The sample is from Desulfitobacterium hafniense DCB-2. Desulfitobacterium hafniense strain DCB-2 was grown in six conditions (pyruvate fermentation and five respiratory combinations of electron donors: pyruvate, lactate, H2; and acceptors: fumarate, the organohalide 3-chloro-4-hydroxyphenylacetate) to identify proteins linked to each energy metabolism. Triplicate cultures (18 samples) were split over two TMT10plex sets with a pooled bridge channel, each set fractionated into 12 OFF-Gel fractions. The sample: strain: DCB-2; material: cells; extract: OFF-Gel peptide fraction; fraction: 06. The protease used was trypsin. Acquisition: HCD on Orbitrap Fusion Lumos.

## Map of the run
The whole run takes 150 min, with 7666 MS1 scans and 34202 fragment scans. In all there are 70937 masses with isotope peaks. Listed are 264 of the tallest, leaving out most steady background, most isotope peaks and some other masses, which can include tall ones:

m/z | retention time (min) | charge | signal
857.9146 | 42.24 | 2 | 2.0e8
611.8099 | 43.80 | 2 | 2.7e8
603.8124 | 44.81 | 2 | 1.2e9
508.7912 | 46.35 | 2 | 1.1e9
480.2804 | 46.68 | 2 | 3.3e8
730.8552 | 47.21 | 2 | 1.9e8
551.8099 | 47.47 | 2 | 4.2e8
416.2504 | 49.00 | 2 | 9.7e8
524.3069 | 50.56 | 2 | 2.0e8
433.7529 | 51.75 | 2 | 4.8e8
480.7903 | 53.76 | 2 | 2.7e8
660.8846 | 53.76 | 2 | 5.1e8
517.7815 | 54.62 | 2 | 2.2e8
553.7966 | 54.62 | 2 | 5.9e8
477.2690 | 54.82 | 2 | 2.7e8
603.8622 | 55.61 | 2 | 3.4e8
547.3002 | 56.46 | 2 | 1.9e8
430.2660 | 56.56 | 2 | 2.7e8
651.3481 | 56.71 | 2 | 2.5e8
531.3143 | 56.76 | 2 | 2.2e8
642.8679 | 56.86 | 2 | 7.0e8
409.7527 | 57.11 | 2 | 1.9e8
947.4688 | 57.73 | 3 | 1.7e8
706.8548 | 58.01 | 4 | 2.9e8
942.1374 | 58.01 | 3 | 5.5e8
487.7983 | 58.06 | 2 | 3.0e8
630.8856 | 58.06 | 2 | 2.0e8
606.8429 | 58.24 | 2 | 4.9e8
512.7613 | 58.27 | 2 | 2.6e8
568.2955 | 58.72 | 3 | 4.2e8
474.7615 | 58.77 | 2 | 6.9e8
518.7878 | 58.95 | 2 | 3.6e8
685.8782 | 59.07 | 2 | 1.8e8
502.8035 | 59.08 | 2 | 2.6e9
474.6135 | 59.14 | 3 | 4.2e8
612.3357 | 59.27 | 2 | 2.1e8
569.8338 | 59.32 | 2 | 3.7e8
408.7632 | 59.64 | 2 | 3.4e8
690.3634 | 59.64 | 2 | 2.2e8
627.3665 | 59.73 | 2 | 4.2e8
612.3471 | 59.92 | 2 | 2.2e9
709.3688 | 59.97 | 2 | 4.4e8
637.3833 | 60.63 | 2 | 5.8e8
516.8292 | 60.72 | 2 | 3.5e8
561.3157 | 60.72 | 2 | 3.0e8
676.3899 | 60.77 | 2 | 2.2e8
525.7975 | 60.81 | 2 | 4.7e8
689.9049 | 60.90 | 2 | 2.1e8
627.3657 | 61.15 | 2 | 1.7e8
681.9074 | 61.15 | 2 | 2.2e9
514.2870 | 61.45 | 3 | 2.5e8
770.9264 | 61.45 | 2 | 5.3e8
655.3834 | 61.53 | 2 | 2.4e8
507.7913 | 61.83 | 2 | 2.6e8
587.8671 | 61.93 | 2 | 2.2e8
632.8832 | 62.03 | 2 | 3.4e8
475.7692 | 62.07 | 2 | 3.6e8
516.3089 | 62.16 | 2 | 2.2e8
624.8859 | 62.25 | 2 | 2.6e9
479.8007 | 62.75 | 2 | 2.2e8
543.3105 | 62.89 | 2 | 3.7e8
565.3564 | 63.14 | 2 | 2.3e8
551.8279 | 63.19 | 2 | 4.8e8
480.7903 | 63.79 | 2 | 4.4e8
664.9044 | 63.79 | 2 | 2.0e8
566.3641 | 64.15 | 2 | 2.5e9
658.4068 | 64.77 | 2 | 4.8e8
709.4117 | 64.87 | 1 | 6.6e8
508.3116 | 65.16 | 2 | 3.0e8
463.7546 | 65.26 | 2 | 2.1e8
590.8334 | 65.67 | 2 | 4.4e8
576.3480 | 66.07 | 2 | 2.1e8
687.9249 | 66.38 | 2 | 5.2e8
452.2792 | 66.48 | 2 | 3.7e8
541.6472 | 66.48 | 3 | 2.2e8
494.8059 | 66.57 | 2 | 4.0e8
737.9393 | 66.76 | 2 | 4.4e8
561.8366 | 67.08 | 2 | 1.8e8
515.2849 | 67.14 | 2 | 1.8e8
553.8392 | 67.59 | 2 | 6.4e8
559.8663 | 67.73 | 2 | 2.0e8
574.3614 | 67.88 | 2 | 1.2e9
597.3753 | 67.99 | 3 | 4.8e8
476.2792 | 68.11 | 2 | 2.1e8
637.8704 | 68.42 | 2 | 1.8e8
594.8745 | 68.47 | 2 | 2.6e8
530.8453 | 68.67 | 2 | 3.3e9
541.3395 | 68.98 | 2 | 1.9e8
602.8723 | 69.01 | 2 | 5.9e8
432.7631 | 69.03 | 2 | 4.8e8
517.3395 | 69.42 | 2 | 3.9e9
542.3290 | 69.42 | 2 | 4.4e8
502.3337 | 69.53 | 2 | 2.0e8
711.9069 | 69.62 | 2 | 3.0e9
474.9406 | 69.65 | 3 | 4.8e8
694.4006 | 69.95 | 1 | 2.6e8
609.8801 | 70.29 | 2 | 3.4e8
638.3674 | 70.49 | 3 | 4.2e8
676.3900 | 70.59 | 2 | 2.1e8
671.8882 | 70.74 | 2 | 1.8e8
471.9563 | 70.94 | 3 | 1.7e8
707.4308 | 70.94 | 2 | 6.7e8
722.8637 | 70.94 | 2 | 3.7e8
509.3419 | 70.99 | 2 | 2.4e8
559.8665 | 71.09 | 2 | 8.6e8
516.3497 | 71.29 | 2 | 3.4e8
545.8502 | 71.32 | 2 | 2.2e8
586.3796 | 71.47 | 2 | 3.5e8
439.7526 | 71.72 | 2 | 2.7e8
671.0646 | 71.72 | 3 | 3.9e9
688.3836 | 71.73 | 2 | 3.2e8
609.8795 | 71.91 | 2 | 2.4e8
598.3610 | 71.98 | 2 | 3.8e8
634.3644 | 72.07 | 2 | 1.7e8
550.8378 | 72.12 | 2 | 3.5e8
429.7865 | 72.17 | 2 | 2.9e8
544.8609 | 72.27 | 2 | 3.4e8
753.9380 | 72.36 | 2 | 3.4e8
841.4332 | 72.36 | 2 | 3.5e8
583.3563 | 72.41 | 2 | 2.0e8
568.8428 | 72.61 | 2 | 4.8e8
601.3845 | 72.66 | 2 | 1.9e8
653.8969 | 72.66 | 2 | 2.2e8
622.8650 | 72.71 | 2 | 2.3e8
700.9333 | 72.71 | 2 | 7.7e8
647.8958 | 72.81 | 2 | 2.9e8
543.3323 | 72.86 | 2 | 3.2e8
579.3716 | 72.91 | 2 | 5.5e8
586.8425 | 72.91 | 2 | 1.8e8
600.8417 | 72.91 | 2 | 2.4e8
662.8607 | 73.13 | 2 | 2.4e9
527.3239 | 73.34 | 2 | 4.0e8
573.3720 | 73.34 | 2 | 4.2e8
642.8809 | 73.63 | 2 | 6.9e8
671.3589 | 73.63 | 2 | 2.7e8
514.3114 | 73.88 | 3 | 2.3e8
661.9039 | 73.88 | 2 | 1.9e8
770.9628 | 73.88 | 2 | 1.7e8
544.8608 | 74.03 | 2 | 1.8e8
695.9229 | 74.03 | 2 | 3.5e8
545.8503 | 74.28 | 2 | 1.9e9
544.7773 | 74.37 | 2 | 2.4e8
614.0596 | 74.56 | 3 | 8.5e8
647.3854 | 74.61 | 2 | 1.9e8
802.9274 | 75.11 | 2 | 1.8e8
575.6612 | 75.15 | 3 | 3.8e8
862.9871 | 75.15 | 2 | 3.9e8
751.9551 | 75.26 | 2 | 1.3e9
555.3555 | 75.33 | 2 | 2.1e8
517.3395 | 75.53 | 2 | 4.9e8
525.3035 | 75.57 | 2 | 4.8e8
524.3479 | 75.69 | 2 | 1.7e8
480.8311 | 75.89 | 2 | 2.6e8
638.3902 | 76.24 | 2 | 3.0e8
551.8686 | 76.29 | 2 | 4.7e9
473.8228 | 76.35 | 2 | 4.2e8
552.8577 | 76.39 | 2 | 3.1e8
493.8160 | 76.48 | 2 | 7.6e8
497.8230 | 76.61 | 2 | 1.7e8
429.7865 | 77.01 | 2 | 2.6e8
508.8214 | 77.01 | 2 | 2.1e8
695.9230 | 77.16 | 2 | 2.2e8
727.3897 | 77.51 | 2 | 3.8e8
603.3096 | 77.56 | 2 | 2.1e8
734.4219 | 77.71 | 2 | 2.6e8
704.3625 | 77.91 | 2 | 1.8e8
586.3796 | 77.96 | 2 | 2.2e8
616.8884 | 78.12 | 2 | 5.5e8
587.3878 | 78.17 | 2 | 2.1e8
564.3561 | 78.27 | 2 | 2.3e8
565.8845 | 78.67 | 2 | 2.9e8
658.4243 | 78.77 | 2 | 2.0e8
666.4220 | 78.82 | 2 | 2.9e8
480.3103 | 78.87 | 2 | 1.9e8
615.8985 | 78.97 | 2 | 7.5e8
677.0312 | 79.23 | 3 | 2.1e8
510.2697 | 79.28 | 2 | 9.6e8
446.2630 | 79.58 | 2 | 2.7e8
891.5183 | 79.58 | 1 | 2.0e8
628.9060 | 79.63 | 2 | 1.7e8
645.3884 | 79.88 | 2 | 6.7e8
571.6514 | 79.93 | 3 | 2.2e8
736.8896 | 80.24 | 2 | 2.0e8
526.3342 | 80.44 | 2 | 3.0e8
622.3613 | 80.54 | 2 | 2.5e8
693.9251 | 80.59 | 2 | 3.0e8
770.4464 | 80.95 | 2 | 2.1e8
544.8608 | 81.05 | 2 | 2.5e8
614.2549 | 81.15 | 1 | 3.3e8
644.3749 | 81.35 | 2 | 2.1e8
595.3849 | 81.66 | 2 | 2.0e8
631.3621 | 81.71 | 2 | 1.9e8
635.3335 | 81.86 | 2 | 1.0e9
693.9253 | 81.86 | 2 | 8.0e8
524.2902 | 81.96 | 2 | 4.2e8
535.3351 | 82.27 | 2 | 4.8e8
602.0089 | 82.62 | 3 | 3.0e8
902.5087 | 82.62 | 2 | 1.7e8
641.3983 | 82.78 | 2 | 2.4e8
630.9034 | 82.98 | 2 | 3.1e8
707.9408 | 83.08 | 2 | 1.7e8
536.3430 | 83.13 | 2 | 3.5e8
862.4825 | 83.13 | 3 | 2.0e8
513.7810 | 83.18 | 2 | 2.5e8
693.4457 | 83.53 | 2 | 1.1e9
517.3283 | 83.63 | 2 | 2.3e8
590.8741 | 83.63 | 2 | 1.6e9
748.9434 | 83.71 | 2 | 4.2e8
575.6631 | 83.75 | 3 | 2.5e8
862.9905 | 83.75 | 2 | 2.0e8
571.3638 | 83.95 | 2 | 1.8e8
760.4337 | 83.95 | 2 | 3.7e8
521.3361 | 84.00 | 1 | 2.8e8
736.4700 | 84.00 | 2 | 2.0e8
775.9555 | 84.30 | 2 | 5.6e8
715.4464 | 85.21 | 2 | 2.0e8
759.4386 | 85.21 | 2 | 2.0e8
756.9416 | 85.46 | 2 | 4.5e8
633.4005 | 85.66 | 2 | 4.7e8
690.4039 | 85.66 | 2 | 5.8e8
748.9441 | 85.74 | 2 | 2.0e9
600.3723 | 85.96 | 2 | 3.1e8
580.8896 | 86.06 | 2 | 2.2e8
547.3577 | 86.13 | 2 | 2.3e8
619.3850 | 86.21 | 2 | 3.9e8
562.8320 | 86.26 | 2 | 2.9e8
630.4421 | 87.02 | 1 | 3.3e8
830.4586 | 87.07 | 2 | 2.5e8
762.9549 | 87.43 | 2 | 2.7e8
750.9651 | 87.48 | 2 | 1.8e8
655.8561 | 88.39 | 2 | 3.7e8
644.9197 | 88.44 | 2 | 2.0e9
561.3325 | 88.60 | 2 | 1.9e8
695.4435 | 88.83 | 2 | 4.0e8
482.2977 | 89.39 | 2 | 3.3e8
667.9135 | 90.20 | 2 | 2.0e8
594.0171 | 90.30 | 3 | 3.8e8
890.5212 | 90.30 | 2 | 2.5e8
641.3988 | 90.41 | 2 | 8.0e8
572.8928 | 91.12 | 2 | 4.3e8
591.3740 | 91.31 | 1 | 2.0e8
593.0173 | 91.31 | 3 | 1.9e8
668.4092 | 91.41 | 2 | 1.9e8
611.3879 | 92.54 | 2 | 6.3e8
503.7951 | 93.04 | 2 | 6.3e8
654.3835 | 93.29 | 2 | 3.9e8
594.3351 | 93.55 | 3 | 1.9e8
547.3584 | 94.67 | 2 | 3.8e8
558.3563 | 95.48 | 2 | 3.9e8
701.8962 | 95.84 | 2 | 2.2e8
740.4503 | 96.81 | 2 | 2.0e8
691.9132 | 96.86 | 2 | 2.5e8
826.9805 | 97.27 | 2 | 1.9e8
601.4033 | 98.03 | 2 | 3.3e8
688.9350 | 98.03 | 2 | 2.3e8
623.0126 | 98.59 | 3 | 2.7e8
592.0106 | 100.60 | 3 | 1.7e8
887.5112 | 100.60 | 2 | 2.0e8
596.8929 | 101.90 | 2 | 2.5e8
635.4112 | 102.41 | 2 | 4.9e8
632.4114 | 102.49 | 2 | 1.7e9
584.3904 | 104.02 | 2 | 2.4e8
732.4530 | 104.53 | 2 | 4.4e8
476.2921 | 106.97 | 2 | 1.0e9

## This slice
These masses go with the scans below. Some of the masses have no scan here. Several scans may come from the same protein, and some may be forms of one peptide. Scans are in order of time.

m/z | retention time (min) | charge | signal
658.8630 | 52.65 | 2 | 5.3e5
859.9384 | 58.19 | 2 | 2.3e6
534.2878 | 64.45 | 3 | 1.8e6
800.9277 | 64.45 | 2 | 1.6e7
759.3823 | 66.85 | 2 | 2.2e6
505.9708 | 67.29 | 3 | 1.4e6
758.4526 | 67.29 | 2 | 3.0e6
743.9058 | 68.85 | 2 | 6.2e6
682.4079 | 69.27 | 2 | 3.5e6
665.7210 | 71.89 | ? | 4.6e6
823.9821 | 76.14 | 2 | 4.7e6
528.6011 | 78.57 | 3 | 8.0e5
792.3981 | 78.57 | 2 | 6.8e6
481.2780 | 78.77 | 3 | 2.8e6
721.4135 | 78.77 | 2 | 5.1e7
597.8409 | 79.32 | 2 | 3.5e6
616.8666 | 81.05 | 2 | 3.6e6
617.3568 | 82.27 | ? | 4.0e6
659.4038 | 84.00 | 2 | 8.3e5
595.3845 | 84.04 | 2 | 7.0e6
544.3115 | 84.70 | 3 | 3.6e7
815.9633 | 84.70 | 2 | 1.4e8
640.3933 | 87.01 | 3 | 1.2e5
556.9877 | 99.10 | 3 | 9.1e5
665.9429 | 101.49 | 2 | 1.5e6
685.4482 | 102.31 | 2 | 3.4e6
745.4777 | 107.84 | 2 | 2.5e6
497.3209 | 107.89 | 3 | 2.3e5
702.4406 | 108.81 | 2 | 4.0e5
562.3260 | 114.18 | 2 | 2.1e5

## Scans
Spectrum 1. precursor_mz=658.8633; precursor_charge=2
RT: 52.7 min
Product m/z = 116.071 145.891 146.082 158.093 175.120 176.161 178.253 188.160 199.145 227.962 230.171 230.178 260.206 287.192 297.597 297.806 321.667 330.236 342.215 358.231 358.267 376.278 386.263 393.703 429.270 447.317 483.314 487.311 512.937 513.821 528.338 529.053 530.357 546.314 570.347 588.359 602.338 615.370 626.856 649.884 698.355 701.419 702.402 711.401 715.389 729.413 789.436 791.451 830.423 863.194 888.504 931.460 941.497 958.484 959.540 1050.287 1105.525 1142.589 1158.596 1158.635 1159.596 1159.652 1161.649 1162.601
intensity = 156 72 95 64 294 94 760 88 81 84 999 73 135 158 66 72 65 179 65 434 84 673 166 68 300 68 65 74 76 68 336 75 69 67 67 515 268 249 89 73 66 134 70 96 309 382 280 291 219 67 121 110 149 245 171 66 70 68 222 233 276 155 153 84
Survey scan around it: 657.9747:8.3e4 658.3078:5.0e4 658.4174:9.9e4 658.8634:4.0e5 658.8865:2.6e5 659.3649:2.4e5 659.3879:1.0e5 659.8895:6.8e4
Sequences that fit:
1. [TMT6plex]-GVTDNNQIAR [very strong]
Protein: Branched-chain amino acid transport system carrier protein (Dhaf_2270, B8FSU0)
Fragment ions: 175.120 is y1+ +R; 715.389 is y6+; 931.460 is y8+ +TD; 287.192 is b1+ +[TMT6plex]-G; 386.263 is b2+ +V; 487.311 is b3+ +T; 602.338 is b4+ +D; 830.423 is b6+ +NN; 958.484 is b7+ +Q; 158.093 is y1-NH3+; 342.215 is y3-NH3+; 358.267 is a2+; 230.171 is tag ion
Looks chimeric with: [TMT6plex]-QAVSNPDK[TMT6plex]/2 at m/z 658.89, with 376.278 is y1+; 429.270 is b2+; 528.338 is b3+; 588.359 is y3+; 615.370 is b4+; 702.402 is y4+; 729.413 is b5+; 789.436 is y5+; 888.504 is y6+; 941.497 is b7+; 959.540 is y7+

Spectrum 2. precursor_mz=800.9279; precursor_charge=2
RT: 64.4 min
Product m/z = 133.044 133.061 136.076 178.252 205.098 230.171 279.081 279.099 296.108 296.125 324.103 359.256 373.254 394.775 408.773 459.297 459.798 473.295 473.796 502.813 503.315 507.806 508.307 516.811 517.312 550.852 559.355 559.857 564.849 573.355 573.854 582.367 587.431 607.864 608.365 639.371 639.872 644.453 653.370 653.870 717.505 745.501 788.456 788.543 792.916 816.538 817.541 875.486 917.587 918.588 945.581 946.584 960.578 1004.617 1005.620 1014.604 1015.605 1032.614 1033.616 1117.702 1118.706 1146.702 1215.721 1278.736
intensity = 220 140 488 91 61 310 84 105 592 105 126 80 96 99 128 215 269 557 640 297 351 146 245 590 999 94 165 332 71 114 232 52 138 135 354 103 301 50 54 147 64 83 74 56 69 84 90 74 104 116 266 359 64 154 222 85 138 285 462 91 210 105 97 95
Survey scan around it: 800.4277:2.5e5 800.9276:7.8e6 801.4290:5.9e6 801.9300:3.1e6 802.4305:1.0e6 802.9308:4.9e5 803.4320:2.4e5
Sequences that fit:
1. [TMT6plex]-K[TMT6plex]GTAESIC[Carbamidomethyl]YN [very strong]
Protein: Small ribosomal subunit protein uS7 (rpsG, B8G1W2)
Fragment ions: 133.061 is y1+ +N; 296.125 is y2+ +Y; 587.431 is b1+ +[TMT6plex]-K[TMT6plex]; 644.453 is b2+ +G; 745.501 is b3+ +T; 816.538 is b4+ +A; 945.581 is b5+ +E; 473.295 is b5++; 1032.614 is b6+ +S; 516.811 is b6++; 573.355 is b7++ +I; 653.370 is b8++ +C[Carbamidomethyl]; 279.099 is y2-NH3+; 1014.604 is b6-H2O+; 507.806 is b6-H2O++; 717.505 is a3+; 788.543 is a4+; 917.587 is a5+; 1004.617 is a6+; 133.044 is imm. C(cam); 136.076 is imm. Y; 230.171 is tag ion; 473.796 is b5++ M+1; 918.588 is a5+ M+1

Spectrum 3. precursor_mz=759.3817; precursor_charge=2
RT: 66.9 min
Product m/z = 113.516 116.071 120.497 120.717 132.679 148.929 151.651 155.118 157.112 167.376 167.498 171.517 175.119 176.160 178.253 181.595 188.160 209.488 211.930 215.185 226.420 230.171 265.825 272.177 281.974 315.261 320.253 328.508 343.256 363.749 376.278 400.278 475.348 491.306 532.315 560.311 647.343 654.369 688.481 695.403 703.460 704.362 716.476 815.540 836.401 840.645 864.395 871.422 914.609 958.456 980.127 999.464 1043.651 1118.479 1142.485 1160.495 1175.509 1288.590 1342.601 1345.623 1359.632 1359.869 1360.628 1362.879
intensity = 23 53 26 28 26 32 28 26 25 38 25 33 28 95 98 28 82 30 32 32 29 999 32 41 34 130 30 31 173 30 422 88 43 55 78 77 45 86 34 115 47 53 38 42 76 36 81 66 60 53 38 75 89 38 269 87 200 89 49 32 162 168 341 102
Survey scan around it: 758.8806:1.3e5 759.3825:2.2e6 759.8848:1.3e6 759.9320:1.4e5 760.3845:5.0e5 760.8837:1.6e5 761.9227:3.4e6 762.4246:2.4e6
Sequences that fit:
1. [TMT6plex]-LGC[Carbamidomethyl]SGC[Carbamidomethyl]YDK[TMT6plex] [very strong]
Protein: UvrB/UvrC protein (Dhaf_0387, B8G1T1)
Fragment ions: 376.278 is y1+ +K[TMT6plex]; 491.306 is y2+ +D; 654.369 is y3+ +Y; 871.422 is y5+ +GC[Carbamidomethyl]; 958.456 is y6+ +S; 1118.479 is y7+ +C[Carbamidomethyl]; 1175.509 is y8+ +G; 343.256 is b1+ +[TMT6plex]-L; 400.278 is b2+ +G; 560.311 is b3+ +C[Carbamidomethyl]; 647.343 is b4+ +S; 704.362 is b5+ +G; 864.395 is b6+ +C[Carbamidomethyl]; 1142.485 is b8+ +YD; 315.261 is a1+; 532.315 is a3+; 836.401 is a6+; 230.171 is tag ion

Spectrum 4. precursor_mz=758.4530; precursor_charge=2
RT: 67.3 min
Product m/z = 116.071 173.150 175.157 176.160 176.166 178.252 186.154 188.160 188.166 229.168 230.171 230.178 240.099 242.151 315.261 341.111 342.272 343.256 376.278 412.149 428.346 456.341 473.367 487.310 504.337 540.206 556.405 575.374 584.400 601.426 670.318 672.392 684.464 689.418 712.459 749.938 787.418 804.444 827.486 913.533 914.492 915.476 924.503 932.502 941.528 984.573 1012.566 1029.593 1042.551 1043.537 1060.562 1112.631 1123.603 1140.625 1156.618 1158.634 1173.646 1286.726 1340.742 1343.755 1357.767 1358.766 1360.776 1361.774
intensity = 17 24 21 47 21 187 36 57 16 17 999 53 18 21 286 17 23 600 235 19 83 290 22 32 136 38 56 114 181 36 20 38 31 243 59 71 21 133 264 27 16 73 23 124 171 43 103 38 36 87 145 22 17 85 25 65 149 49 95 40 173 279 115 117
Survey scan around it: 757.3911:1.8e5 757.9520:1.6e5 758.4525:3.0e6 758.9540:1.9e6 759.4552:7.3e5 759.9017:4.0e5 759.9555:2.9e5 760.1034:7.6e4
Sequences that fit:
1. [TMT6plex]-LIQQDNAQK[TMT6plex] [very strong]
Protein: Recombinase RmuC (Dhaf_3231, B8G1J7)
Fragment ions: 376.278 is y1+ +K[TMT6plex]; 504.337 is y2+ +Q; 575.374 is y3+ +A; 689.418 is y4+ +N; 804.444 is y5+ +D; 932.502 is y6+ +Q; 1060.562 is y7+ +Q; 1173.646 is y8+ +I; 343.256 is b1+ +[TMT6plex]-L; 456.341 is b2+ +I; 584.400 is b3+ +Q; 712.459 is b4+ +Q; 827.486 is b5+ +D; 941.528 is b6+ +N; 1012.566 is b7+ +A; 1140.625 is b8+ +Q; 487.310 is y2-NH3+; 672.392 is y4-NH3+; 787.418 is y5-NH3+; 914.492 is y6-H2O+; 915.476 is y6-NH3+; 1042.551 is y7-H2O+; 1043.537 is y7-NH3+; 1156.618 is y8-NH3+; 924.503 is b6-NH3+; 1123.603 is b8-NH3+; 315.261 is a1+; 428.346 is a2+; 556.405 is a3+; 684.464 is a4+; 913.533 is a6+; 984.573 is a7+; 1112.631 is a8+; 749.938 is parent-NH3++; 242.151 is internal IQ; 230.171 is tag ion

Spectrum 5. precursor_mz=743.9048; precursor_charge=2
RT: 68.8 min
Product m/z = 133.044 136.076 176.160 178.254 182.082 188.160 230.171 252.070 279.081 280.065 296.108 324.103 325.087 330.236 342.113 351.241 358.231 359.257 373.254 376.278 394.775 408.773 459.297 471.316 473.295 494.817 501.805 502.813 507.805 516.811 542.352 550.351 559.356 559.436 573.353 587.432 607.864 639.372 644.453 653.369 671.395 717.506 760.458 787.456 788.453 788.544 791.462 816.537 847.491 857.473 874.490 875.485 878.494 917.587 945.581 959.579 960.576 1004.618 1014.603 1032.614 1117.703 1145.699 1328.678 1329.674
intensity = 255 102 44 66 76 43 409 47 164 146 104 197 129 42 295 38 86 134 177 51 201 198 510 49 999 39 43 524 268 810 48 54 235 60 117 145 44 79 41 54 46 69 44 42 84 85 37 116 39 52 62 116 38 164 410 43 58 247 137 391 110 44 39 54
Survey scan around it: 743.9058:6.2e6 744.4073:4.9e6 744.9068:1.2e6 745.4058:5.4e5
Against scan 2, this peptide measures about 114.05 Da lighter. Recurring here: scan 2's b2+, b4+, b5+, b5++, b6+, b6++, b7++ and b8++. Moved by the same mass: scan 2's y2+ to 182.082 (y1+ here).
Sequences that fit:
1. [TMT6plex]-K[TMT6plex]GTAESIC[Carbamidomethyl]Y [very strong]
Protein: Small ribosomal subunit protein uS7 (rpsG, B8G1W2)
Fragment ions: 182.082 is y1+ +Y; 342.113 is y2+ +C[Carbamidomethyl]; 587.432 is b1+ +[TMT6plex]-K[TMT6plex]; 644.453 is b2+ +G; 816.537 is b4+ +TA; 408.773 is b4++; 945.581 is b5+ +E; 473.295 is b5++; 1032.614 is b6+ +S; 516.811 is b6++; 1145.699 is b7+ +I; 573.353 is b7++; 653.369 is b8++ +C[Carbamidomethyl]; 324.103 is y2-H2O+; 1014.603 is b6-H2O+; 507.805 is b6-H2O++; 559.436 is a1+; 717.506 is a3+; 788.544 is a4+; 917.587 is a5+; 1004.618 is a6+; 1117.703 is a7+; 133.044 is imm. C(cam); 136.076 is imm. Y; 230.171 is tag ion

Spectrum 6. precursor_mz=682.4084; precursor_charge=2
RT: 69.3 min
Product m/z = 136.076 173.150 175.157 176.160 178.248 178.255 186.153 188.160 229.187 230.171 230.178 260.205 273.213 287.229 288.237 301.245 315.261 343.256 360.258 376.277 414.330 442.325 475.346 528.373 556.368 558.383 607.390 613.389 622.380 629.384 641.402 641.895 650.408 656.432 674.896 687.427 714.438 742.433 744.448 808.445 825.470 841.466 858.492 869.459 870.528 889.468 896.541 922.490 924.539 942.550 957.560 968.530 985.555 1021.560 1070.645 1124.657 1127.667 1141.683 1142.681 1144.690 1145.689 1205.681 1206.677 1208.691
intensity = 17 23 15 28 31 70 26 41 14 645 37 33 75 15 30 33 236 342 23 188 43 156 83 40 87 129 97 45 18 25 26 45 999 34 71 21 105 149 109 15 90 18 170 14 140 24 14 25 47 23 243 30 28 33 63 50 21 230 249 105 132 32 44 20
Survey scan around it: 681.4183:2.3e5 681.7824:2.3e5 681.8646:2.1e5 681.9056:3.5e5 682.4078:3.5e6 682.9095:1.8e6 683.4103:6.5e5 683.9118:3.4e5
Sequences that fit:
1. [TMT6plex]-IVNGEM[Oxidation]VK[TMT6plex] [very strong]
Protein: UvrB/UvrC protein (Dhaf_0387, B8G1T1)
Fragment ions: 376.277 is y1+ +K[TMT6plex]; 475.346 is y2+ +V; 622.380 is y3+ +M[Oxidation]; 808.445 is y5+ +GE; 922.490 is y6+ +N; 1021.560 is y7+ +V; 343.256 is b1+ +[TMT6plex]-I; 442.325 is b2+ +V; 556.368 is b3+ +N; 613.389 is b4+ +G; 742.433 is b5+ +E; 889.468 is b6+ +M[Oxidation]; 558.383 is y3-CH4SO+; 687.427 is y4-CH4SO+; 744.448 is y5-CH4SO+; 858.492 is y6-CH4SO+; 957.560 is y7-CH4SO+; 825.470 is b6-CH4SO+; 924.539 is b7-CH4SO+; 315.261 is a1+; 414.330 is a2+; 528.373 is a3+; 714.438 is a5+; 650.408 is parent-CH4SO++; 230.171 is tag ion

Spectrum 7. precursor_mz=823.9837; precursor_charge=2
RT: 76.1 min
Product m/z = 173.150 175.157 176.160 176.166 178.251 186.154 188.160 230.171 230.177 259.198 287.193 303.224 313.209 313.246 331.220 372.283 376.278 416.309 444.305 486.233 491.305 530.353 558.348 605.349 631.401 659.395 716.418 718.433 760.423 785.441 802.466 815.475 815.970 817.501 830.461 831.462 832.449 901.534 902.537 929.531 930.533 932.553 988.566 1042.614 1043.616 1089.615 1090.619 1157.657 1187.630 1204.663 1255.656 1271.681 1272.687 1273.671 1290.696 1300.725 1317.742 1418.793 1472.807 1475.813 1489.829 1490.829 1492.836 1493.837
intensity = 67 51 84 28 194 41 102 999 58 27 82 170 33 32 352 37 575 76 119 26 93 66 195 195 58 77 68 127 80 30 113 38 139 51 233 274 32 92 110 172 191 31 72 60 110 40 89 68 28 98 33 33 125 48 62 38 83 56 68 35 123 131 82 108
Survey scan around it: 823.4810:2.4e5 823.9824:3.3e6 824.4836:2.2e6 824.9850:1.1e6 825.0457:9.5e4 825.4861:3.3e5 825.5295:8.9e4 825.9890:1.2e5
Sequences that fit:
1. [TMT6plex]-TLNTGNVINDK[TMT6plex] [very strong]
Protein: Cupin 2 conserved barrel domain protein (Dhaf_4683, B8FXS9)
Fragment ions: 376.278 is y1+ +K[TMT6plex]; 491.305 is y2+ +D; 605.349 is y3+ +N; 718.433 is y4+ +I; 817.501 is y5+ +V; 988.566 is y7+ +GN; 1089.615 is y8+ +T; 331.220 is b1+ +[TMT6plex]-T; 444.305 is b2+ +L; 558.348 is b3+ +N; 659.395 is b4+ +T; 716.418 is b5+ +G; 830.461 is b6+ +N; 929.531 is b7+ +V; 1042.614 is b8+ +I; 1271.681 is b10+ +ND; 303.224 is a1+; 416.309 is a2+; 530.353 is a3+; 631.401 is a4+; 802.466 is a6+; 901.534 is a7+; 815.475 is parent-NH3++; 230.171 is tag ion; 930.533 is b7+ M+1

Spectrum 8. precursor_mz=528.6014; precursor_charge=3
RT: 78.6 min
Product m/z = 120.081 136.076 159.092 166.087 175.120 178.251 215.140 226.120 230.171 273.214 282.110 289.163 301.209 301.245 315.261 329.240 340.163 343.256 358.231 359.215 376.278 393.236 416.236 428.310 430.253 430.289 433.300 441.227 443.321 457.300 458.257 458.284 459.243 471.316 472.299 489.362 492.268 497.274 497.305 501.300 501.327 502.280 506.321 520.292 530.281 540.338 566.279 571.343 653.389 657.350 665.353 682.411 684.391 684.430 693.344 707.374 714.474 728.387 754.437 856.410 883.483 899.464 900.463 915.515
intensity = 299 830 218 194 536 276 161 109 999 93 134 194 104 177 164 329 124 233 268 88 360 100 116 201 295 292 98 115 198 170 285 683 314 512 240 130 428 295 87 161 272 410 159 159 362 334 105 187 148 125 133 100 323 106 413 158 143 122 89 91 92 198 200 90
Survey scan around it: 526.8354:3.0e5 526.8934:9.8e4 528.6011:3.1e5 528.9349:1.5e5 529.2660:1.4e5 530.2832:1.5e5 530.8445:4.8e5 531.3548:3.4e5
Sequences that fit:
1. [TMT6plex]-NDAYYAQAPWR [very strong]
Protein: Oxidoreductase domain protein (Dhaf_4503, B8FWK6)
Fragment ions: 175.120 is y1+ +R; 458.257 is y3+ +PW; 657.350 is y5+ +QA; 728.387 is y6+ +A; 459.243 is b2+ +[TMT6plex]-ND; 530.281 is b3+ +A; 693.344 is b4+ +Y; 856.410 is b5+ +Y; 502.280 is a3+; 665.353 is a4+; 136.076 is imm. Y; 159.092 is imm. W; 230.171 is tag ion

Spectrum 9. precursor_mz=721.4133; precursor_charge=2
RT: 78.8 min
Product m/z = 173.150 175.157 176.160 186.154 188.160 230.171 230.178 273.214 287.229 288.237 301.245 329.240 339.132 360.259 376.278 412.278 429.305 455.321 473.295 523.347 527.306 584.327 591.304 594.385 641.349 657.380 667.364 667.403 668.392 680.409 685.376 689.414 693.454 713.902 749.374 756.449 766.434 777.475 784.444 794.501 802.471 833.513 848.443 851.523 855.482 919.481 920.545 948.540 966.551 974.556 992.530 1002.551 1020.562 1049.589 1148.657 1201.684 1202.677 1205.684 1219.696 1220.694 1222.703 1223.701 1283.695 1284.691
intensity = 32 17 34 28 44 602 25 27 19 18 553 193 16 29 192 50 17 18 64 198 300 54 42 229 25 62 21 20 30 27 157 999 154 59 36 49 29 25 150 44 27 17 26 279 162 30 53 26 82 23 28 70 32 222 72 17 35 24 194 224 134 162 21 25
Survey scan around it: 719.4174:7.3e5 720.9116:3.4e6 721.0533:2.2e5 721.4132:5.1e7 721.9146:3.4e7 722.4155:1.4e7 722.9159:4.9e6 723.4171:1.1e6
Sequences that fit:
1. [TMT6plex]-VM[Oxidation]DGTVAFK[TMT6plex] [very strong]
Protein: ATP synthase subunit delta (atpH, B8FZ37)
Fragment ions: 376.278 is y1+ +K[TMT6plex]; 523.347 is y2+ +F; 594.385 is y3+ +A; 693.454 is y4+ +V; 794.501 is y5+ +T; 851.523 is y6+ +G; 966.551 is y7+ +D; 329.240 is b1+ +[TMT6plex]-V; 591.304 is b3+ +M[Oxidation]D; 749.374 is b5+ +GT; 848.443 is b6+ +V; 919.481 is b7+ +A; 777.475 is y5-NH3+; 833.513 is y6-H2O+; 948.540 is y7-H2O+; 1049.589 is y8-CH4SO+; 412.278 is b2-CH4SO+; 527.306 is b3-CH4SO+; 584.327 is b4-CH4SO+; 685.376 is b5-CH4SO+; 784.444 is b6-CH4SO+; 855.482 is b7-CH4SO+; 1002.551 is b8-CH4SO+; 301.245 is a1+; 689.414 is parent-CH4SO++; 230.171 is tag ion

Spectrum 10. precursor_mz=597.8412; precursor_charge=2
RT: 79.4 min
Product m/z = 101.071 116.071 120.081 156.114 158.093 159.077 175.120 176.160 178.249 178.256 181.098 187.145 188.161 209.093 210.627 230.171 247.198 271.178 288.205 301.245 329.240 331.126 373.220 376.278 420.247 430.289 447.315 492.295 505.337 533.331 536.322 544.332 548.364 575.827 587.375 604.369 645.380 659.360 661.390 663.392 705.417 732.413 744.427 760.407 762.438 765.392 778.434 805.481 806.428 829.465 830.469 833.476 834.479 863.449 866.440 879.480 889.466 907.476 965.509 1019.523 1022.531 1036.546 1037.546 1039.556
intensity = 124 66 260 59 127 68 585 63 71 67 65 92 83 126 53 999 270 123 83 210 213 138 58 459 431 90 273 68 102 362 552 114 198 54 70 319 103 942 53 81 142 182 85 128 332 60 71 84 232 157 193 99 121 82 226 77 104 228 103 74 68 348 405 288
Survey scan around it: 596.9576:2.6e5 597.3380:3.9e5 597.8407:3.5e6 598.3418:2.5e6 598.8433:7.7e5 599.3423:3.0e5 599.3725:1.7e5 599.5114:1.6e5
Sequences that fit:
1. [TMT6plex]-VTNDFTLR [very strong]
Protein: DNA mismatch repair protein MutS domain protein (Dhaf_3595, B8FQS5)
Fragment ions: 175.120 is y1+ +R; 288.205 is y2+ +L; 536.322 is y4+ +FT; 765.392 is y6+ +ND; 866.440 is y7+ +T; 329.240 is b1+ +[TMT6plex]-V; 430.289 is b2+ +T; 544.332 is b3+ +N; 659.360 is b4+ +D; 806.428 is b5+ +F; 907.476 is b6+ +T; 158.093 is y1-NH3+; 271.178 is y2-NH3+; 889.466 is b6-H2O+; 301.245 is a1+; 778.434 is a5+; 879.480 is a6+; 331.126 is internal TND; 120.081 is imm. F; 230.171 is tag ion

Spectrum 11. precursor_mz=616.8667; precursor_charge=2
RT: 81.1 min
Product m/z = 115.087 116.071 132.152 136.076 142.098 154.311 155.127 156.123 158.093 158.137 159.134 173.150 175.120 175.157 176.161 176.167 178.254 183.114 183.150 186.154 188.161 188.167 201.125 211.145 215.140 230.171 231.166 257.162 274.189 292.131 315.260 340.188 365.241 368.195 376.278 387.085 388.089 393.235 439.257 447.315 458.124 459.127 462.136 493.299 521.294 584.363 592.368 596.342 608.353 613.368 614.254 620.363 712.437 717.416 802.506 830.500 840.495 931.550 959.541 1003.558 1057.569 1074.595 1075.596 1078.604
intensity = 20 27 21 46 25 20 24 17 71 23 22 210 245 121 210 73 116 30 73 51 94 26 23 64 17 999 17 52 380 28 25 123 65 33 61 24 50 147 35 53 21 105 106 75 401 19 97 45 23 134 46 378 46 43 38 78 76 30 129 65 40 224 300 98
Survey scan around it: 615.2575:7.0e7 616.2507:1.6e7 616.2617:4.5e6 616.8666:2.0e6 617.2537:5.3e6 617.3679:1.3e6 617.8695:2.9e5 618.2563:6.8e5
Sequences that fit:
1. [TMT6plex]-YQVPIEVR [very strong]
Protein: Small ribosomal subunit protein uS7 (rpsG, B8G1W2)
Fragment ions: 175.120 is y1+ +R; 274.189 is y2+ +V; 613.368 is y5+ +PIE; 712.437 is y6+ +V; 840.495 is y7+ +Q; 393.235 is b1+ +[TMT6plex]-Y; 521.294 is b2+ +Q; 620.363 is b3+ +V; 717.416 is b4+ +P; 830.500 is b5+ +I; 959.541 is b6+ +E; 158.093 is y1-NH3+; 257.162 is y2-NH3+; 596.342 is y5-NH3+; 365.241 is a1+; 493.299 is a2+; 592.368 is a3+; 802.506 is a5+; 931.550 is a6+; 608.353 is parent-NH3++; 340.188 is internal PIE; 439.257 is internal VPIE; 136.076 is imm. Y; 230.171 is tag ion

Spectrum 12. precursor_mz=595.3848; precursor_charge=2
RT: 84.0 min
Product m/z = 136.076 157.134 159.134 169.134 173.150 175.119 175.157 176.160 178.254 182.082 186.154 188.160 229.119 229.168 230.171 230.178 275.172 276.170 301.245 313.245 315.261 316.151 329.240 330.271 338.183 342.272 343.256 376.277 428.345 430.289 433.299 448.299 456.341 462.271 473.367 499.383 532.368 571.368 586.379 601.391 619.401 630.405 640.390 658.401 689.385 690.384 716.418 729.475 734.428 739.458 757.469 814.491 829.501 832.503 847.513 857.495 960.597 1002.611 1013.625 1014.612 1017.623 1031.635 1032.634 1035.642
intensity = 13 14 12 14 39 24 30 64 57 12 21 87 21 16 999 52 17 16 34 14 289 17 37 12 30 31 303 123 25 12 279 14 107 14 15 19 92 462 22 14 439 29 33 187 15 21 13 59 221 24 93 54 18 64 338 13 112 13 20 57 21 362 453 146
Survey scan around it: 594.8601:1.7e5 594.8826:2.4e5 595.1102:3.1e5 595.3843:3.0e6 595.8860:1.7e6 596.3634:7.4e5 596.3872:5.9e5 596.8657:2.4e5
Sequences that fit:
1. [TMT6plex]-ILDSVGK[TMT6plex] [very strong]
Protein: Branched-chain amino acid transport system carrier protein (Dhaf_2270, B8FSU0)
Fragment ions: 376.277 is y1+ +K[TMT6plex]; 433.299 is y2+ +G; 532.368 is y3+ +V; 619.401 is y4+ +S; 734.428 is y5+ +D; 847.513 is y6+ +L; 343.256 is b1+ +[TMT6plex]-I; 456.341 is b2+ +L; 571.368 is b3+ +D; 658.401 is b4+ +S; 757.469 is b5+ +V; 814.491 is b6+ +G; 601.391 is y4-H2O+; 716.418 is y5-H2O+; 829.501 is y6-H2O+; 640.390 is b4-H2O+; 739.458 is b5-H2O+; 315.261 is a1+; 428.345 is a2+; 630.405 is a4+; 729.475 is a5+; 586.379 is parent-H2O++; 229.119 is internal LD; 316.151 is internal LDS; 230.171 is tag ion

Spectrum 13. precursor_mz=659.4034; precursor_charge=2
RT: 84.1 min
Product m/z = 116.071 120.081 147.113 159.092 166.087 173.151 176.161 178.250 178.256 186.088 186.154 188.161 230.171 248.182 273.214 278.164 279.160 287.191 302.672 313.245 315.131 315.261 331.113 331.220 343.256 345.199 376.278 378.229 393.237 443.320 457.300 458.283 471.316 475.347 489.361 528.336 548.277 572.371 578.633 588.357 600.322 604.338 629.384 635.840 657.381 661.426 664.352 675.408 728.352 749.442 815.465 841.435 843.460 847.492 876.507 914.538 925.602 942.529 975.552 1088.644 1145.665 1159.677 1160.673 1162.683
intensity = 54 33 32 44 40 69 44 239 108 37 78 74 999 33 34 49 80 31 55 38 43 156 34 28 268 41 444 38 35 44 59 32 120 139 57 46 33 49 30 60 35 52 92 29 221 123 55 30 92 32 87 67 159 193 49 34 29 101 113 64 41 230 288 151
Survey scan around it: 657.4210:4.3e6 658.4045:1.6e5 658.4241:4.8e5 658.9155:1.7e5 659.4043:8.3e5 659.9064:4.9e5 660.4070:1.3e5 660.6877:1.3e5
Sequences that fit:
1. [TMT6plex]-LQGEWVK[TMT6plex] [very strong]
Protein: DNA mismatch repair protein MutS domain protein (Dhaf_3595, B8FQS5)
Fragment ions: 376.278 is y1+ +K[TMT6plex]; 475.347 is y2+ +V; 661.426 is y3+ +W; 847.492 is y5+ +GE; 975.552 is y6+ +Q; 343.256 is b1+ +[TMT6plex]-L; 471.316 is b2+ +Q; 528.336 is b3+ +G; 657.381 is b4+ +E; 843.460 is b5+ +W; 942.529 is b6+ +V; 315.261 is a1+; 443.320 is a2+; 629.384 is a4+; 815.465 is a5+; 914.538 is a6+; 315.131 is internal QGE; 159.092 is imm. W; 230.171 is tag ion

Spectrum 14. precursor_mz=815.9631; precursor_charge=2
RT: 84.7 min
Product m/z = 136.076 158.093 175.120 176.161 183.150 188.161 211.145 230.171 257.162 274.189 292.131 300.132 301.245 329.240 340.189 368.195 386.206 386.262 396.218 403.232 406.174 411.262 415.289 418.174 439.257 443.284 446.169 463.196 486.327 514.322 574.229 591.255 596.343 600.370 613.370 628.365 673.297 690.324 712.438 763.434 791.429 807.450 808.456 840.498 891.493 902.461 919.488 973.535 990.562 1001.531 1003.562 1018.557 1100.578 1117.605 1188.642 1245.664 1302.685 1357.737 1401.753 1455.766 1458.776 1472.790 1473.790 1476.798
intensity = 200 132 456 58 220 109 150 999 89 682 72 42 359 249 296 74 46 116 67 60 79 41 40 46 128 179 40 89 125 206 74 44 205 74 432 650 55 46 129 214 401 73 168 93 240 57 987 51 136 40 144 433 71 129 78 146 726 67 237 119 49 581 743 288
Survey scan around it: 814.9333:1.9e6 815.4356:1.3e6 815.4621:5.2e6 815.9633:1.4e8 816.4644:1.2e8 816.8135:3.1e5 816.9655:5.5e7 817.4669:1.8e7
Against scan 11, this peptide measures about 398.19 Da heavier. Recurring here: that scan's y1+, y2+, y5+, y6+ and y7+. Moved by the same mass: that scan's b1+ to 791.429 (b6+ here), b2+ to 919.488 (b7+ here), b3+ to 1018.557 (b8+ here), b6+ to 1357.737 (b11+ here).
Sequences that fit:
1. [TMT6plex]-VGGANYQVPIEVR [very strong]
Protein: Small ribosomal subunit protein uS7 (rpsG, B8G1W2)
Fragment ions: 175.120 is y1+ +R; 274.189 is y2+ +V; 403.232 is y3+ +E; 613.370 is y5+ +PI; 712.438 is y6+ +V; 840.498 is y7+ +Q; 1003.562 is y8+ +Y; 1117.605 is y9+ +N; 1188.642 is y10+ +A; 1245.664 is y11+ +G; 1302.685 is y12+ +G; 329.240 is b1+ +[TMT6plex]-V; 386.262 is b2+ +G; 443.284 is b3+ +G; 514.322 is b4+ +A; 628.365 is b5+ +N; 791.429 is b6+ +Y; 919.488 is b7+ +Q; 1018.557 is b8+ +V; 1357.737 is b11+ +PIE; 158.093 is y1-NH3+; 257.162 is y2-NH3+; 386.206 is y3-NH3+; 596.343 is y5-NH3+; 1100.578 is y9-NH3+; 902.461 is b7-NH3+; 1001.531 is b8-NH3+; 301.245 is a1+; 415.289 is a3+; 486.327 is a4+; 600.370 is a5+; 763.434 is a6+; 891.493 is a7+; 990.562 is a8+; 807.450 is parent-NH3++; 183.150 is internal PI-CO; 211.145 is internal PI; 292.131 is internal YQ; 300.132 is internal GGAN; 340.189 is internal PIE; 406.174 is internal NYQ; 439.257 is internal VPIE; 136.076 is imm. Y; 230.171 is tag ion

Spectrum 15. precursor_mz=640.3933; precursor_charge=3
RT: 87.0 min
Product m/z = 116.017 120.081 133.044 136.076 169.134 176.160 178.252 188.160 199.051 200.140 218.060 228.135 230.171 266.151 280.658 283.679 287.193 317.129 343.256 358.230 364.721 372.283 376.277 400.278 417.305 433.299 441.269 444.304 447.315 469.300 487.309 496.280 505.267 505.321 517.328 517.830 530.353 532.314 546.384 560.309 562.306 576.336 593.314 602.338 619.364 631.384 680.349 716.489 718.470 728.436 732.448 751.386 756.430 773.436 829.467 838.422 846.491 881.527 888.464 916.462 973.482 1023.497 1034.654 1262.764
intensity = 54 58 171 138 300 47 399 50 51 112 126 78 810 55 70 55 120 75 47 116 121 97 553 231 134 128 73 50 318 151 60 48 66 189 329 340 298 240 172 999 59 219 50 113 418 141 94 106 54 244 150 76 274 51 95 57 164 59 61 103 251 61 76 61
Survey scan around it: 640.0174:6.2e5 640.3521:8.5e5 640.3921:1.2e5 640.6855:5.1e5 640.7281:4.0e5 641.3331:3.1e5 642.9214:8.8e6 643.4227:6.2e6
Sequences that fit:
1. [TMT6plex]-K[TMT6plex]FALDIDQPGK[TMT6plex] [very strong]
Protein: VanW family protein (Dhaf_3060, B8G022)
Fragment ions: 376.277 is y1+ +K[TMT6plex]; 433.299 is y2+ +G; 530.353 is y3+ +P; 773.436 is y5+ +DQ; 517.328 is b5++; 631.384 is b7++ +ID; 716.489 is b2-H2O+; 120.081 is imm. F; 230.171 is tag ion; 517.830 is b5++ M+1

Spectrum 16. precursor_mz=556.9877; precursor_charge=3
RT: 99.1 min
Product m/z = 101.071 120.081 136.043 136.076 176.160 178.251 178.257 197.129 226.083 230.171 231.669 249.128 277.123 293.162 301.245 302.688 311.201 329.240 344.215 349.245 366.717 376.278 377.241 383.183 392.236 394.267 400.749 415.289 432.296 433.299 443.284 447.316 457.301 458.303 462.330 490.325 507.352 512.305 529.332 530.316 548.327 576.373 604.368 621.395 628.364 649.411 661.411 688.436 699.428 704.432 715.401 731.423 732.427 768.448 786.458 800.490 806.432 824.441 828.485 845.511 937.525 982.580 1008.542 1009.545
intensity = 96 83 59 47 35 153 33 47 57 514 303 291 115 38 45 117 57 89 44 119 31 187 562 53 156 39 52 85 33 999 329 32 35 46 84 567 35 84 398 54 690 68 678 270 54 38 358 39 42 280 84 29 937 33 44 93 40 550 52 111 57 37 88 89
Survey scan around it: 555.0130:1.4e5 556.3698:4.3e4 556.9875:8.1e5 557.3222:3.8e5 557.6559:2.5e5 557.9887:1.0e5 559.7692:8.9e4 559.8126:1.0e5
Sequences that fit:
1. [TMT6plex]-FINQIM[Dioxidation]LDGK[TMT6plex] [strong]
Protein: Small ribosomal subunit protein uS7 (rpsG, B8G1W2)
Fragment ions: 376.278 is y1+ +K[TMT6plex]; 433.299 is y2+ +G; 548.327 is y3+ +D; 661.411 is y4+ +L; 824.441 is y5+ +M[Dioxidation]; 937.525 is y6+ +I; 377.241 is b1+ +[TMT6plex]-F; 490.325 is b2+ +I; 604.368 is b3+ +N; 732.427 is b4+ +Q; 845.511 is b5+ +I; 1008.542 is b6+ +M[Dioxidation]; 415.289 is y2-H2O+; 530.316 is y3-H2O+; 806.432 is y5-H2O+; 715.401 is b4-NH3+; 828.485 is b5-NH3+; 349.245 is a1+; 462.330 is a2+; 576.373 is a3+; 704.432 is a4+; 249.128 is internal IM[Dioxidation]-CO; 277.123 is internal IM[Dioxidation]; 101.071 is imm. Q; 120.081 is imm. F; 230.171 is tag ion; 1009.545 is b6+ M+1

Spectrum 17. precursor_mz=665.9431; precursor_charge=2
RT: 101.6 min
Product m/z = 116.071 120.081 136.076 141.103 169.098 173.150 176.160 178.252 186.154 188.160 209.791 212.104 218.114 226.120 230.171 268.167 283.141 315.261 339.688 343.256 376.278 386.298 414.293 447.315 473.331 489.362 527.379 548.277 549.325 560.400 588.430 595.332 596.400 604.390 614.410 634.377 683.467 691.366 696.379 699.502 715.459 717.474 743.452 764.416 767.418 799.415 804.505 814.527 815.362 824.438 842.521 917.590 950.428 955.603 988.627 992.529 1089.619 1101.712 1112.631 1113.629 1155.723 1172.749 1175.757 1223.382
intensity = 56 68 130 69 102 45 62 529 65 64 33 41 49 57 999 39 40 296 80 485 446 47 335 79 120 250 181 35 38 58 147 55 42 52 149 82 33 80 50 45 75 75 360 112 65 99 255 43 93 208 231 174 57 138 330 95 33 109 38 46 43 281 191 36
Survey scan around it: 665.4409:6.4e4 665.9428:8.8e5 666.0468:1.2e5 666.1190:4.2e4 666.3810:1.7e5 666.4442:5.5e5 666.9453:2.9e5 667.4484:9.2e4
Sequences that fit:
1. [TMT6plex]-IALSEVLK[TMT6plex] [very strong]
Protein: DNA mismatch repair protein MutS domain protein (Dhaf_3595, B8FQS5)
Fragment ions: 376.278 is y1+ +K[TMT6plex]; 489.362 is y2+ +L; 588.430 is y3+ +V; 717.474 is y4+ +E; 804.505 is y5+ +S; 917.590 is y6+ +L; 988.627 is y7+ +A; 343.256 is b1+ +[TMT6plex]-I; 414.293 is b2+ +A; 527.379 is b3+ +L; 614.410 is b4+ +S; 743.452 is b5+ +E; 842.521 is b6+ +V; 955.603 is b7+ +L; 596.400 is b4-H2O+; 315.261 is a1+; 386.298 is a2+; 715.459 is a5+; 814.527 is a6+; 230.171 is tag ion

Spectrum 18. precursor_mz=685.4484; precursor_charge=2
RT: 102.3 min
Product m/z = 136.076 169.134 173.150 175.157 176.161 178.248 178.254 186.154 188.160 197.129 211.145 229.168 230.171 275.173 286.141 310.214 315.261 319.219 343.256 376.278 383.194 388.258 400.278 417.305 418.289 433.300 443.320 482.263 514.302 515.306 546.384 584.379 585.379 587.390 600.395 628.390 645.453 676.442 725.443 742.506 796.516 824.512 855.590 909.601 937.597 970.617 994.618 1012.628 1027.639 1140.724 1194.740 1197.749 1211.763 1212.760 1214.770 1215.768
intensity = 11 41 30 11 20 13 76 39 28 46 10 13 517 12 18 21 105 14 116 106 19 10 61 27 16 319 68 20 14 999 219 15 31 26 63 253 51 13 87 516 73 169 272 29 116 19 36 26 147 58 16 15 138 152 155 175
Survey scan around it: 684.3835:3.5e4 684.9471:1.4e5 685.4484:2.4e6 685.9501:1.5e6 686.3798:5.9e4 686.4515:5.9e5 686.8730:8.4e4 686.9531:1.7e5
Sequences that fit:
1. [TMT6plex]-LGDLPVIGK[TMT6plex] [very strong]
Protein: Inner-membrane translocator (Dhaf_2256, B8FSS6)
Fragment ions: 376.278 is y1+ +K[TMT6plex]; 433.300 is y2+ +G; 546.384 is y3+ +I; 645.453 is y4+ +V; 742.506 is y5+ +P; 855.590 is y6+ +L; 970.617 is y7+ +D; 1027.639 is y8+ +G; 343.256 is b1+ +[TMT6plex]-L; 400.278 is b2+ +G; 515.306 is b3+ +D; 628.390 is b4+ +L; 725.443 is b5+ +P; 824.512 is b6+ +V; 937.597 is b7+ +I; 994.618 is b8+ +G; 315.261 is a1+; 600.395 is a4+; 796.516 is a6+; 909.601 is a7+; 676.442 is parent-H2O++; 169.134 is internal PV-CO; 197.129 is internal PV; 211.145 is internal LP; 286.141 is internal GDL; 310.214 is internal LPV; 383.194 is internal GDLP; 230.171 is tag ion

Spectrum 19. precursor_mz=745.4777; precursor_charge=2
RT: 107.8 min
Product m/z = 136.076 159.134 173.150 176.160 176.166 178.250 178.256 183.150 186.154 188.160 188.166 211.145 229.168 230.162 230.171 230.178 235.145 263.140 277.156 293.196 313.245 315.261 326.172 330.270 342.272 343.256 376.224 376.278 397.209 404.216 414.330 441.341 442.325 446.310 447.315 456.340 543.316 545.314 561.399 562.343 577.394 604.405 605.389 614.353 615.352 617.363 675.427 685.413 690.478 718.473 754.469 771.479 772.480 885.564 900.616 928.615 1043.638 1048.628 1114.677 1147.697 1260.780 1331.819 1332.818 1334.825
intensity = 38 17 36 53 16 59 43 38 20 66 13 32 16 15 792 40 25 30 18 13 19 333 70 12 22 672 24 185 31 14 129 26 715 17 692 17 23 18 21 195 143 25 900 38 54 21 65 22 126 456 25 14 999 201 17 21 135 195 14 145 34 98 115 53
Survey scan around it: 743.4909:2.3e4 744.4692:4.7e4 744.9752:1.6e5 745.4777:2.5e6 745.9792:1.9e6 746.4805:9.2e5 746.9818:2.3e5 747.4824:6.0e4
Sequences that fit:
1. [TMT6plex]-LVYLPIDAK[TMT6plex] [very strong]
Protein: Recombinase RmuC (Dhaf_3231, B8G1J7)
Fragment ions: 376.278 is y1+ +K[TMT6plex]; 447.315 is y2+ +A; 562.343 is y3+ +D; 675.427 is y4+ +I; 772.480 is y5+ +P; 885.564 is y6+ +L; 1048.628 is y7+ +Y; 1147.697 is y8+ +V; 343.256 is b1+ +[TMT6plex]-L; 442.325 is b2+ +V; 605.389 is b3+ +Y; 718.473 is b4+ +L; 928.615 is b6+ +PI; 1043.638 is b7+ +D; 1114.677 is b8+ +A; 545.314 is y3-NH3+; 754.469 is y5-H2O+; 315.261 is a1+; 414.330 is a2+; 577.394 is a3+; 690.478 is a4+; 900.616 is a6+; 183.150 is internal LP-CO; 211.145 is internal LP; 235.145 is internal VY-CO; 263.140 is internal VY; 277.156 is internal YL; 326.172 is internal PID; 376.224 is internal VYL; 397.209 is internal PIDA; 136.076 is imm. Y; 230.171 is tag ion

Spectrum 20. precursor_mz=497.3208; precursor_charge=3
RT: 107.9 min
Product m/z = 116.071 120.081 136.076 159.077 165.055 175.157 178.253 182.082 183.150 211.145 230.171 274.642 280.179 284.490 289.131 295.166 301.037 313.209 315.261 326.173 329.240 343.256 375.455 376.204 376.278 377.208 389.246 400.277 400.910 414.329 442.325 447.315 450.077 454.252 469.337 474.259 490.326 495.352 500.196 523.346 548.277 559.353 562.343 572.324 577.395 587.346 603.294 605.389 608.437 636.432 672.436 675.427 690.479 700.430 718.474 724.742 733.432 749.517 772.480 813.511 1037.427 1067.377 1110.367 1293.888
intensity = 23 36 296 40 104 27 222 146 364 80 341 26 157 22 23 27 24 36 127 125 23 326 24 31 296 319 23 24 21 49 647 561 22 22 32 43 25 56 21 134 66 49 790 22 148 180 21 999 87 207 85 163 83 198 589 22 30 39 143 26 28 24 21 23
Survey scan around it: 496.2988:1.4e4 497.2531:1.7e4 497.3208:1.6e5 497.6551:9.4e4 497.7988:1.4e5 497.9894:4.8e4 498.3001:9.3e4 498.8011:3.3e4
Same neutral mass as scan 19, in a different charge state and at about the same time. Recurring here: scan 19's b2+, b3+, b4+, y1+, y2+, y3+, y4+ and y5+.
Sequences that fit:
1. [TMT6plex]-LVYLPIDAK[TMT6plex] [very strong]
Protein: Recombinase RmuC (Dhaf_3231, B8G1J7)
Fragment ions: 376.278 is y1+ +K[TMT6plex]; 447.315 is y2+ +A; 562.343 is y3+ +D; 675.427 is y4+ +I; 772.480 is y5+ +P; 343.256 is b1+ +[TMT6plex]-L; 442.325 is b2+ +V; 605.389 is b3+ +Y; 718.474 is b4+ +L; 315.261 is a1+; 414.329 is a2+; 577.395 is a3+; 690.479 is a4+; 183.150 is internal LP-CO; 211.145 is internal LP; 326.173 is internal PID; 136.076 is imm. Y; 230.171 is tag ion

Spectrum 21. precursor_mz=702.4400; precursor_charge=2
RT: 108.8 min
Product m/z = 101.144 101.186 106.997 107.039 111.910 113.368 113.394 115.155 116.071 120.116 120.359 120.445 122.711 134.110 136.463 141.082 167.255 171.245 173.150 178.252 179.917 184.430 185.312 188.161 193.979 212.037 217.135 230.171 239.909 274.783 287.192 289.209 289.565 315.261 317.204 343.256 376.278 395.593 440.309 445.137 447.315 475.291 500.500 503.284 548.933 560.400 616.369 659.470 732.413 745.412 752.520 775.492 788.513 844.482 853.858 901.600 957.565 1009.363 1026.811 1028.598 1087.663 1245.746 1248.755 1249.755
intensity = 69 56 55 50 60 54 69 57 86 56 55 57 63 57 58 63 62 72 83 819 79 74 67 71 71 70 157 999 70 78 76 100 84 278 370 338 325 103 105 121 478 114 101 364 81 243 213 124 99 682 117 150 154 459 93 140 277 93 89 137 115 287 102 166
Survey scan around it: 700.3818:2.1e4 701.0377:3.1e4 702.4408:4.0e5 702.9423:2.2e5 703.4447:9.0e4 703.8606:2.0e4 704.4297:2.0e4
Sequences that fit:
1. [TMT6plex]-SWLEVIAK[TMT6plex] [very strong]
Protein: DNA mismatch repair protein MutS domain protein (Dhaf_3595, B8FQS5)
Fragment ions: 376.278 is y1+ +K[TMT6plex]; 447.315 is y2+ +A; 560.400 is y3+ +I; 659.470 is y4+ +V; 788.513 is y5+ +E; 901.600 is y6+ +L; 317.204 is b1+ +[TMT6plex]-S; 503.284 is b2+ +W; 616.369 is b3+ +L; 745.412 is b4+ +E; 844.482 is b5+ +V; 957.565 is b6+ +I; 1028.598 is b7+ +A; 289.209 is a1+; 475.291 is a2+; 230.171 is tag ion

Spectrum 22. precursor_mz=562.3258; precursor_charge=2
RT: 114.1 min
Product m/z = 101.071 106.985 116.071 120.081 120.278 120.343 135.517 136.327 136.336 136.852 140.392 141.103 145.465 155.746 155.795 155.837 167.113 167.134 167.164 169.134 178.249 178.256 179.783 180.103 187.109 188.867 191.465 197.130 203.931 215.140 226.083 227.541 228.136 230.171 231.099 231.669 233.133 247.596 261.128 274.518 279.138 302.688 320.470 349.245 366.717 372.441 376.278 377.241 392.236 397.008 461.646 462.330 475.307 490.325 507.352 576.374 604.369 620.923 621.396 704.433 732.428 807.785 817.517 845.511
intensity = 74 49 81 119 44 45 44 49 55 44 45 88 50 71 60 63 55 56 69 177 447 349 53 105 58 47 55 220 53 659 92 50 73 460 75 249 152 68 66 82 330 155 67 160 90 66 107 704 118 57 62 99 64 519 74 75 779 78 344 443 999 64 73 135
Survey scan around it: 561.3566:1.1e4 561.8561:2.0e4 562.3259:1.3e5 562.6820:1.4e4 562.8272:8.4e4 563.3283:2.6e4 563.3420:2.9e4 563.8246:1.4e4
Compared with scan 16, this peptide measures about 545.30 Da lighter. Recurring here: that scan's b1+, b2+, b3+, b4+ and b5+. Shifted by that mass: scan 16's y5+ to 279.138 (y2+ here).
Sequences that fit:
1. [TMT6plex]-FINQIM[Oxidation]L [strong]
Protein: Small ribosomal subunit protein uS7 (rpsG, B8G1W2)
Fragment ions: 279.138 is y2+ +M[Oxidation]L; 377.241 is b1+ +[TMT6plex]-F; 490.325 is b2+ +I; 604.369 is b3+ +N; 732.428 is b4+ +Q; 845.511 is b5+ +I; 215.140 is y2-CH4SO+; 261.128 is y2-H2O+; 349.245 is a1+; 462.330 is a2+; 576.374 is a3+; 704.433 is a4+; 817.517 is a5+; 101.071 is imm. Q; 120.081 is imm. F; 230.171 is tag ion

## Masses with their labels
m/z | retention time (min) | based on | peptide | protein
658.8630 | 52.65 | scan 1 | [TMT6plex]-GVTDNNQIAR | Branched-chain amino acid transport system carrier protein (B8FSU0)
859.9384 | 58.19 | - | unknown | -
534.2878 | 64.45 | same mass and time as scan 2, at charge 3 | [TMT6plex]-K[TMT6plex]GTAESIC[Carbamidomethyl]YN | rpsG
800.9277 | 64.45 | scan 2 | [TMT6plex]-K[TMT6plex]GTAESIC[Carbamidomethyl]YN | rpsG
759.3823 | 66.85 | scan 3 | [TMT6plex]-LGC[Carbamidomethyl]SGC[Carbamidomethyl]YDK[TMT6plex] | UvrB/UvrC protein (B8G1T1)
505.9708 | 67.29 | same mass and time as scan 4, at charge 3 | [TMT6plex]-LIQQDNAQK[TMT6plex] | Recombinase RmuC (B8G1J7)
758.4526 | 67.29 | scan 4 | [TMT6plex]-LIQQDNAQK[TMT6plex] | Recombinase RmuC (B8G1J7)
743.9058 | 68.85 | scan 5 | [TMT6plex]-K[TMT6plex]GTAESIC[Carbamidomethyl]Y | rpsG
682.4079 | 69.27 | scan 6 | [TMT6plex]-IVNGEM[Oxidation]VK[TMT6plex] | UvrB/UvrC protein (B8G1T1)
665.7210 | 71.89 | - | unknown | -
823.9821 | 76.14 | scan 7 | [TMT6plex]-TLNTGNVINDK[TMT6plex] | Cupin 2 conserved barrel domain protein (B8FXS9)
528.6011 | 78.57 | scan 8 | [TMT6plex]-NDAYYAQAPWR | Oxidoreductase domain protein (B8FWK6)
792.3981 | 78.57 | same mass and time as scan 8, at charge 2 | [TMT6plex]-NDAYYAQAPWR | Oxidoreductase domain protein (B8FWK6)
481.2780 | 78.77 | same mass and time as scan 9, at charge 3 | [TMT6plex]-VM[Oxidation]DGTVAFK[TMT6plex] | atpH
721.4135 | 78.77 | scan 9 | [TMT6plex]-VM[Oxidation]DGTVAFK[TMT6plex] | atpH
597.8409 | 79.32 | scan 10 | [TMT6plex]-VTNDFTLR | DNA mismatch repair protein MutS domain protein (B8FQS5)
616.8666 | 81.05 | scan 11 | [TMT6plex]-YQVPIEVR | rpsG
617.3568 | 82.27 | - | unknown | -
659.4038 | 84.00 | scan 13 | [TMT6plex]-LQGEWVK[TMT6plex] | DNA mismatch repair protein MutS domain protein (B8FQS5)
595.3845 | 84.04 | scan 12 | [TMT6plex]-ILDSVGK[TMT6plex] | Branched-chain amino acid transport system carrier protein (B8FSU0)
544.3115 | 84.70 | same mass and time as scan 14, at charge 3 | [TMT6plex]-VGGANYQVPIEVR | rpsG
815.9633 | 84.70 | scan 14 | [TMT6plex]-VGGANYQVPIEVR | rpsG
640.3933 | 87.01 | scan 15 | [TMT6plex]-K[TMT6plex]FALDIDQPGK[TMT6plex] | VanW family protein (B8G022)
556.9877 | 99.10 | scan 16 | [TMT6plex]-FINQIM[Dioxidation]LDGK[TMT6plex] | rpsG
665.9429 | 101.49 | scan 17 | [TMT6plex]-IALSEVLK[TMT6plex] | DNA mismatch repair protein MutS domain protein (B8FQS5)
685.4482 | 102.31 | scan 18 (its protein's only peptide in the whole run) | [TMT6plex]-LGDLPVIGK[TMT6plex] | Inner-membrane translocator (B8FSS6) (rests on one peptide)
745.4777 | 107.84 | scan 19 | [TMT6plex]-LVYLPIDAK[TMT6plex] | Recombinase RmuC (B8G1J7)
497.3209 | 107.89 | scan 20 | [TMT6plex]-LVYLPIDAK[TMT6plex] | Recombinase RmuC (B8G1J7)
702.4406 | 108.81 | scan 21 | [TMT6plex]-SWLEVIAK[TMT6plex] | DNA mismatch repair protein MutS domain protein (B8FQS5)
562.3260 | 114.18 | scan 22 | [TMT6plex]-FINQIM[Oxidation]L | rpsG

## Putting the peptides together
- Scans 1 and 12: 2 peptides of Branched-chain amino acid transport system carrier protein (Dhaf_2270, B8FSU0). These scans cover residues 143-149 and 214-223 of its 437 residues.
- Scans 2, 5, 11, 14, 16 and 22: 6 peptides of Small ribosomal subunit protein uS7 (rpsG, B8G1W2). These scans cover residues 26-45 and 80-92 of its 156 residues.
- Scans 3 and 6: 2 peptides of UvrB/UvrC protein (Dhaf_0387, B8G1T1). These scans cover residues 18-25 and 86-94 of its 165 residues.
- Scans 4, 19 and 20: 2 peptides of Recombinase RmuC (Dhaf_3231, B8G1J7). These scans cover residues 142-150 and 261-269 of its 449 residues.
- Scans 10, 13, 17 and 21: 4 peptides of DNA mismatch repair protein MutS domain protein (Dhaf_3595, B8FQS5). These scans cover residues 98-104, 145-152, 362-369 and 417-424 of its 607 residues.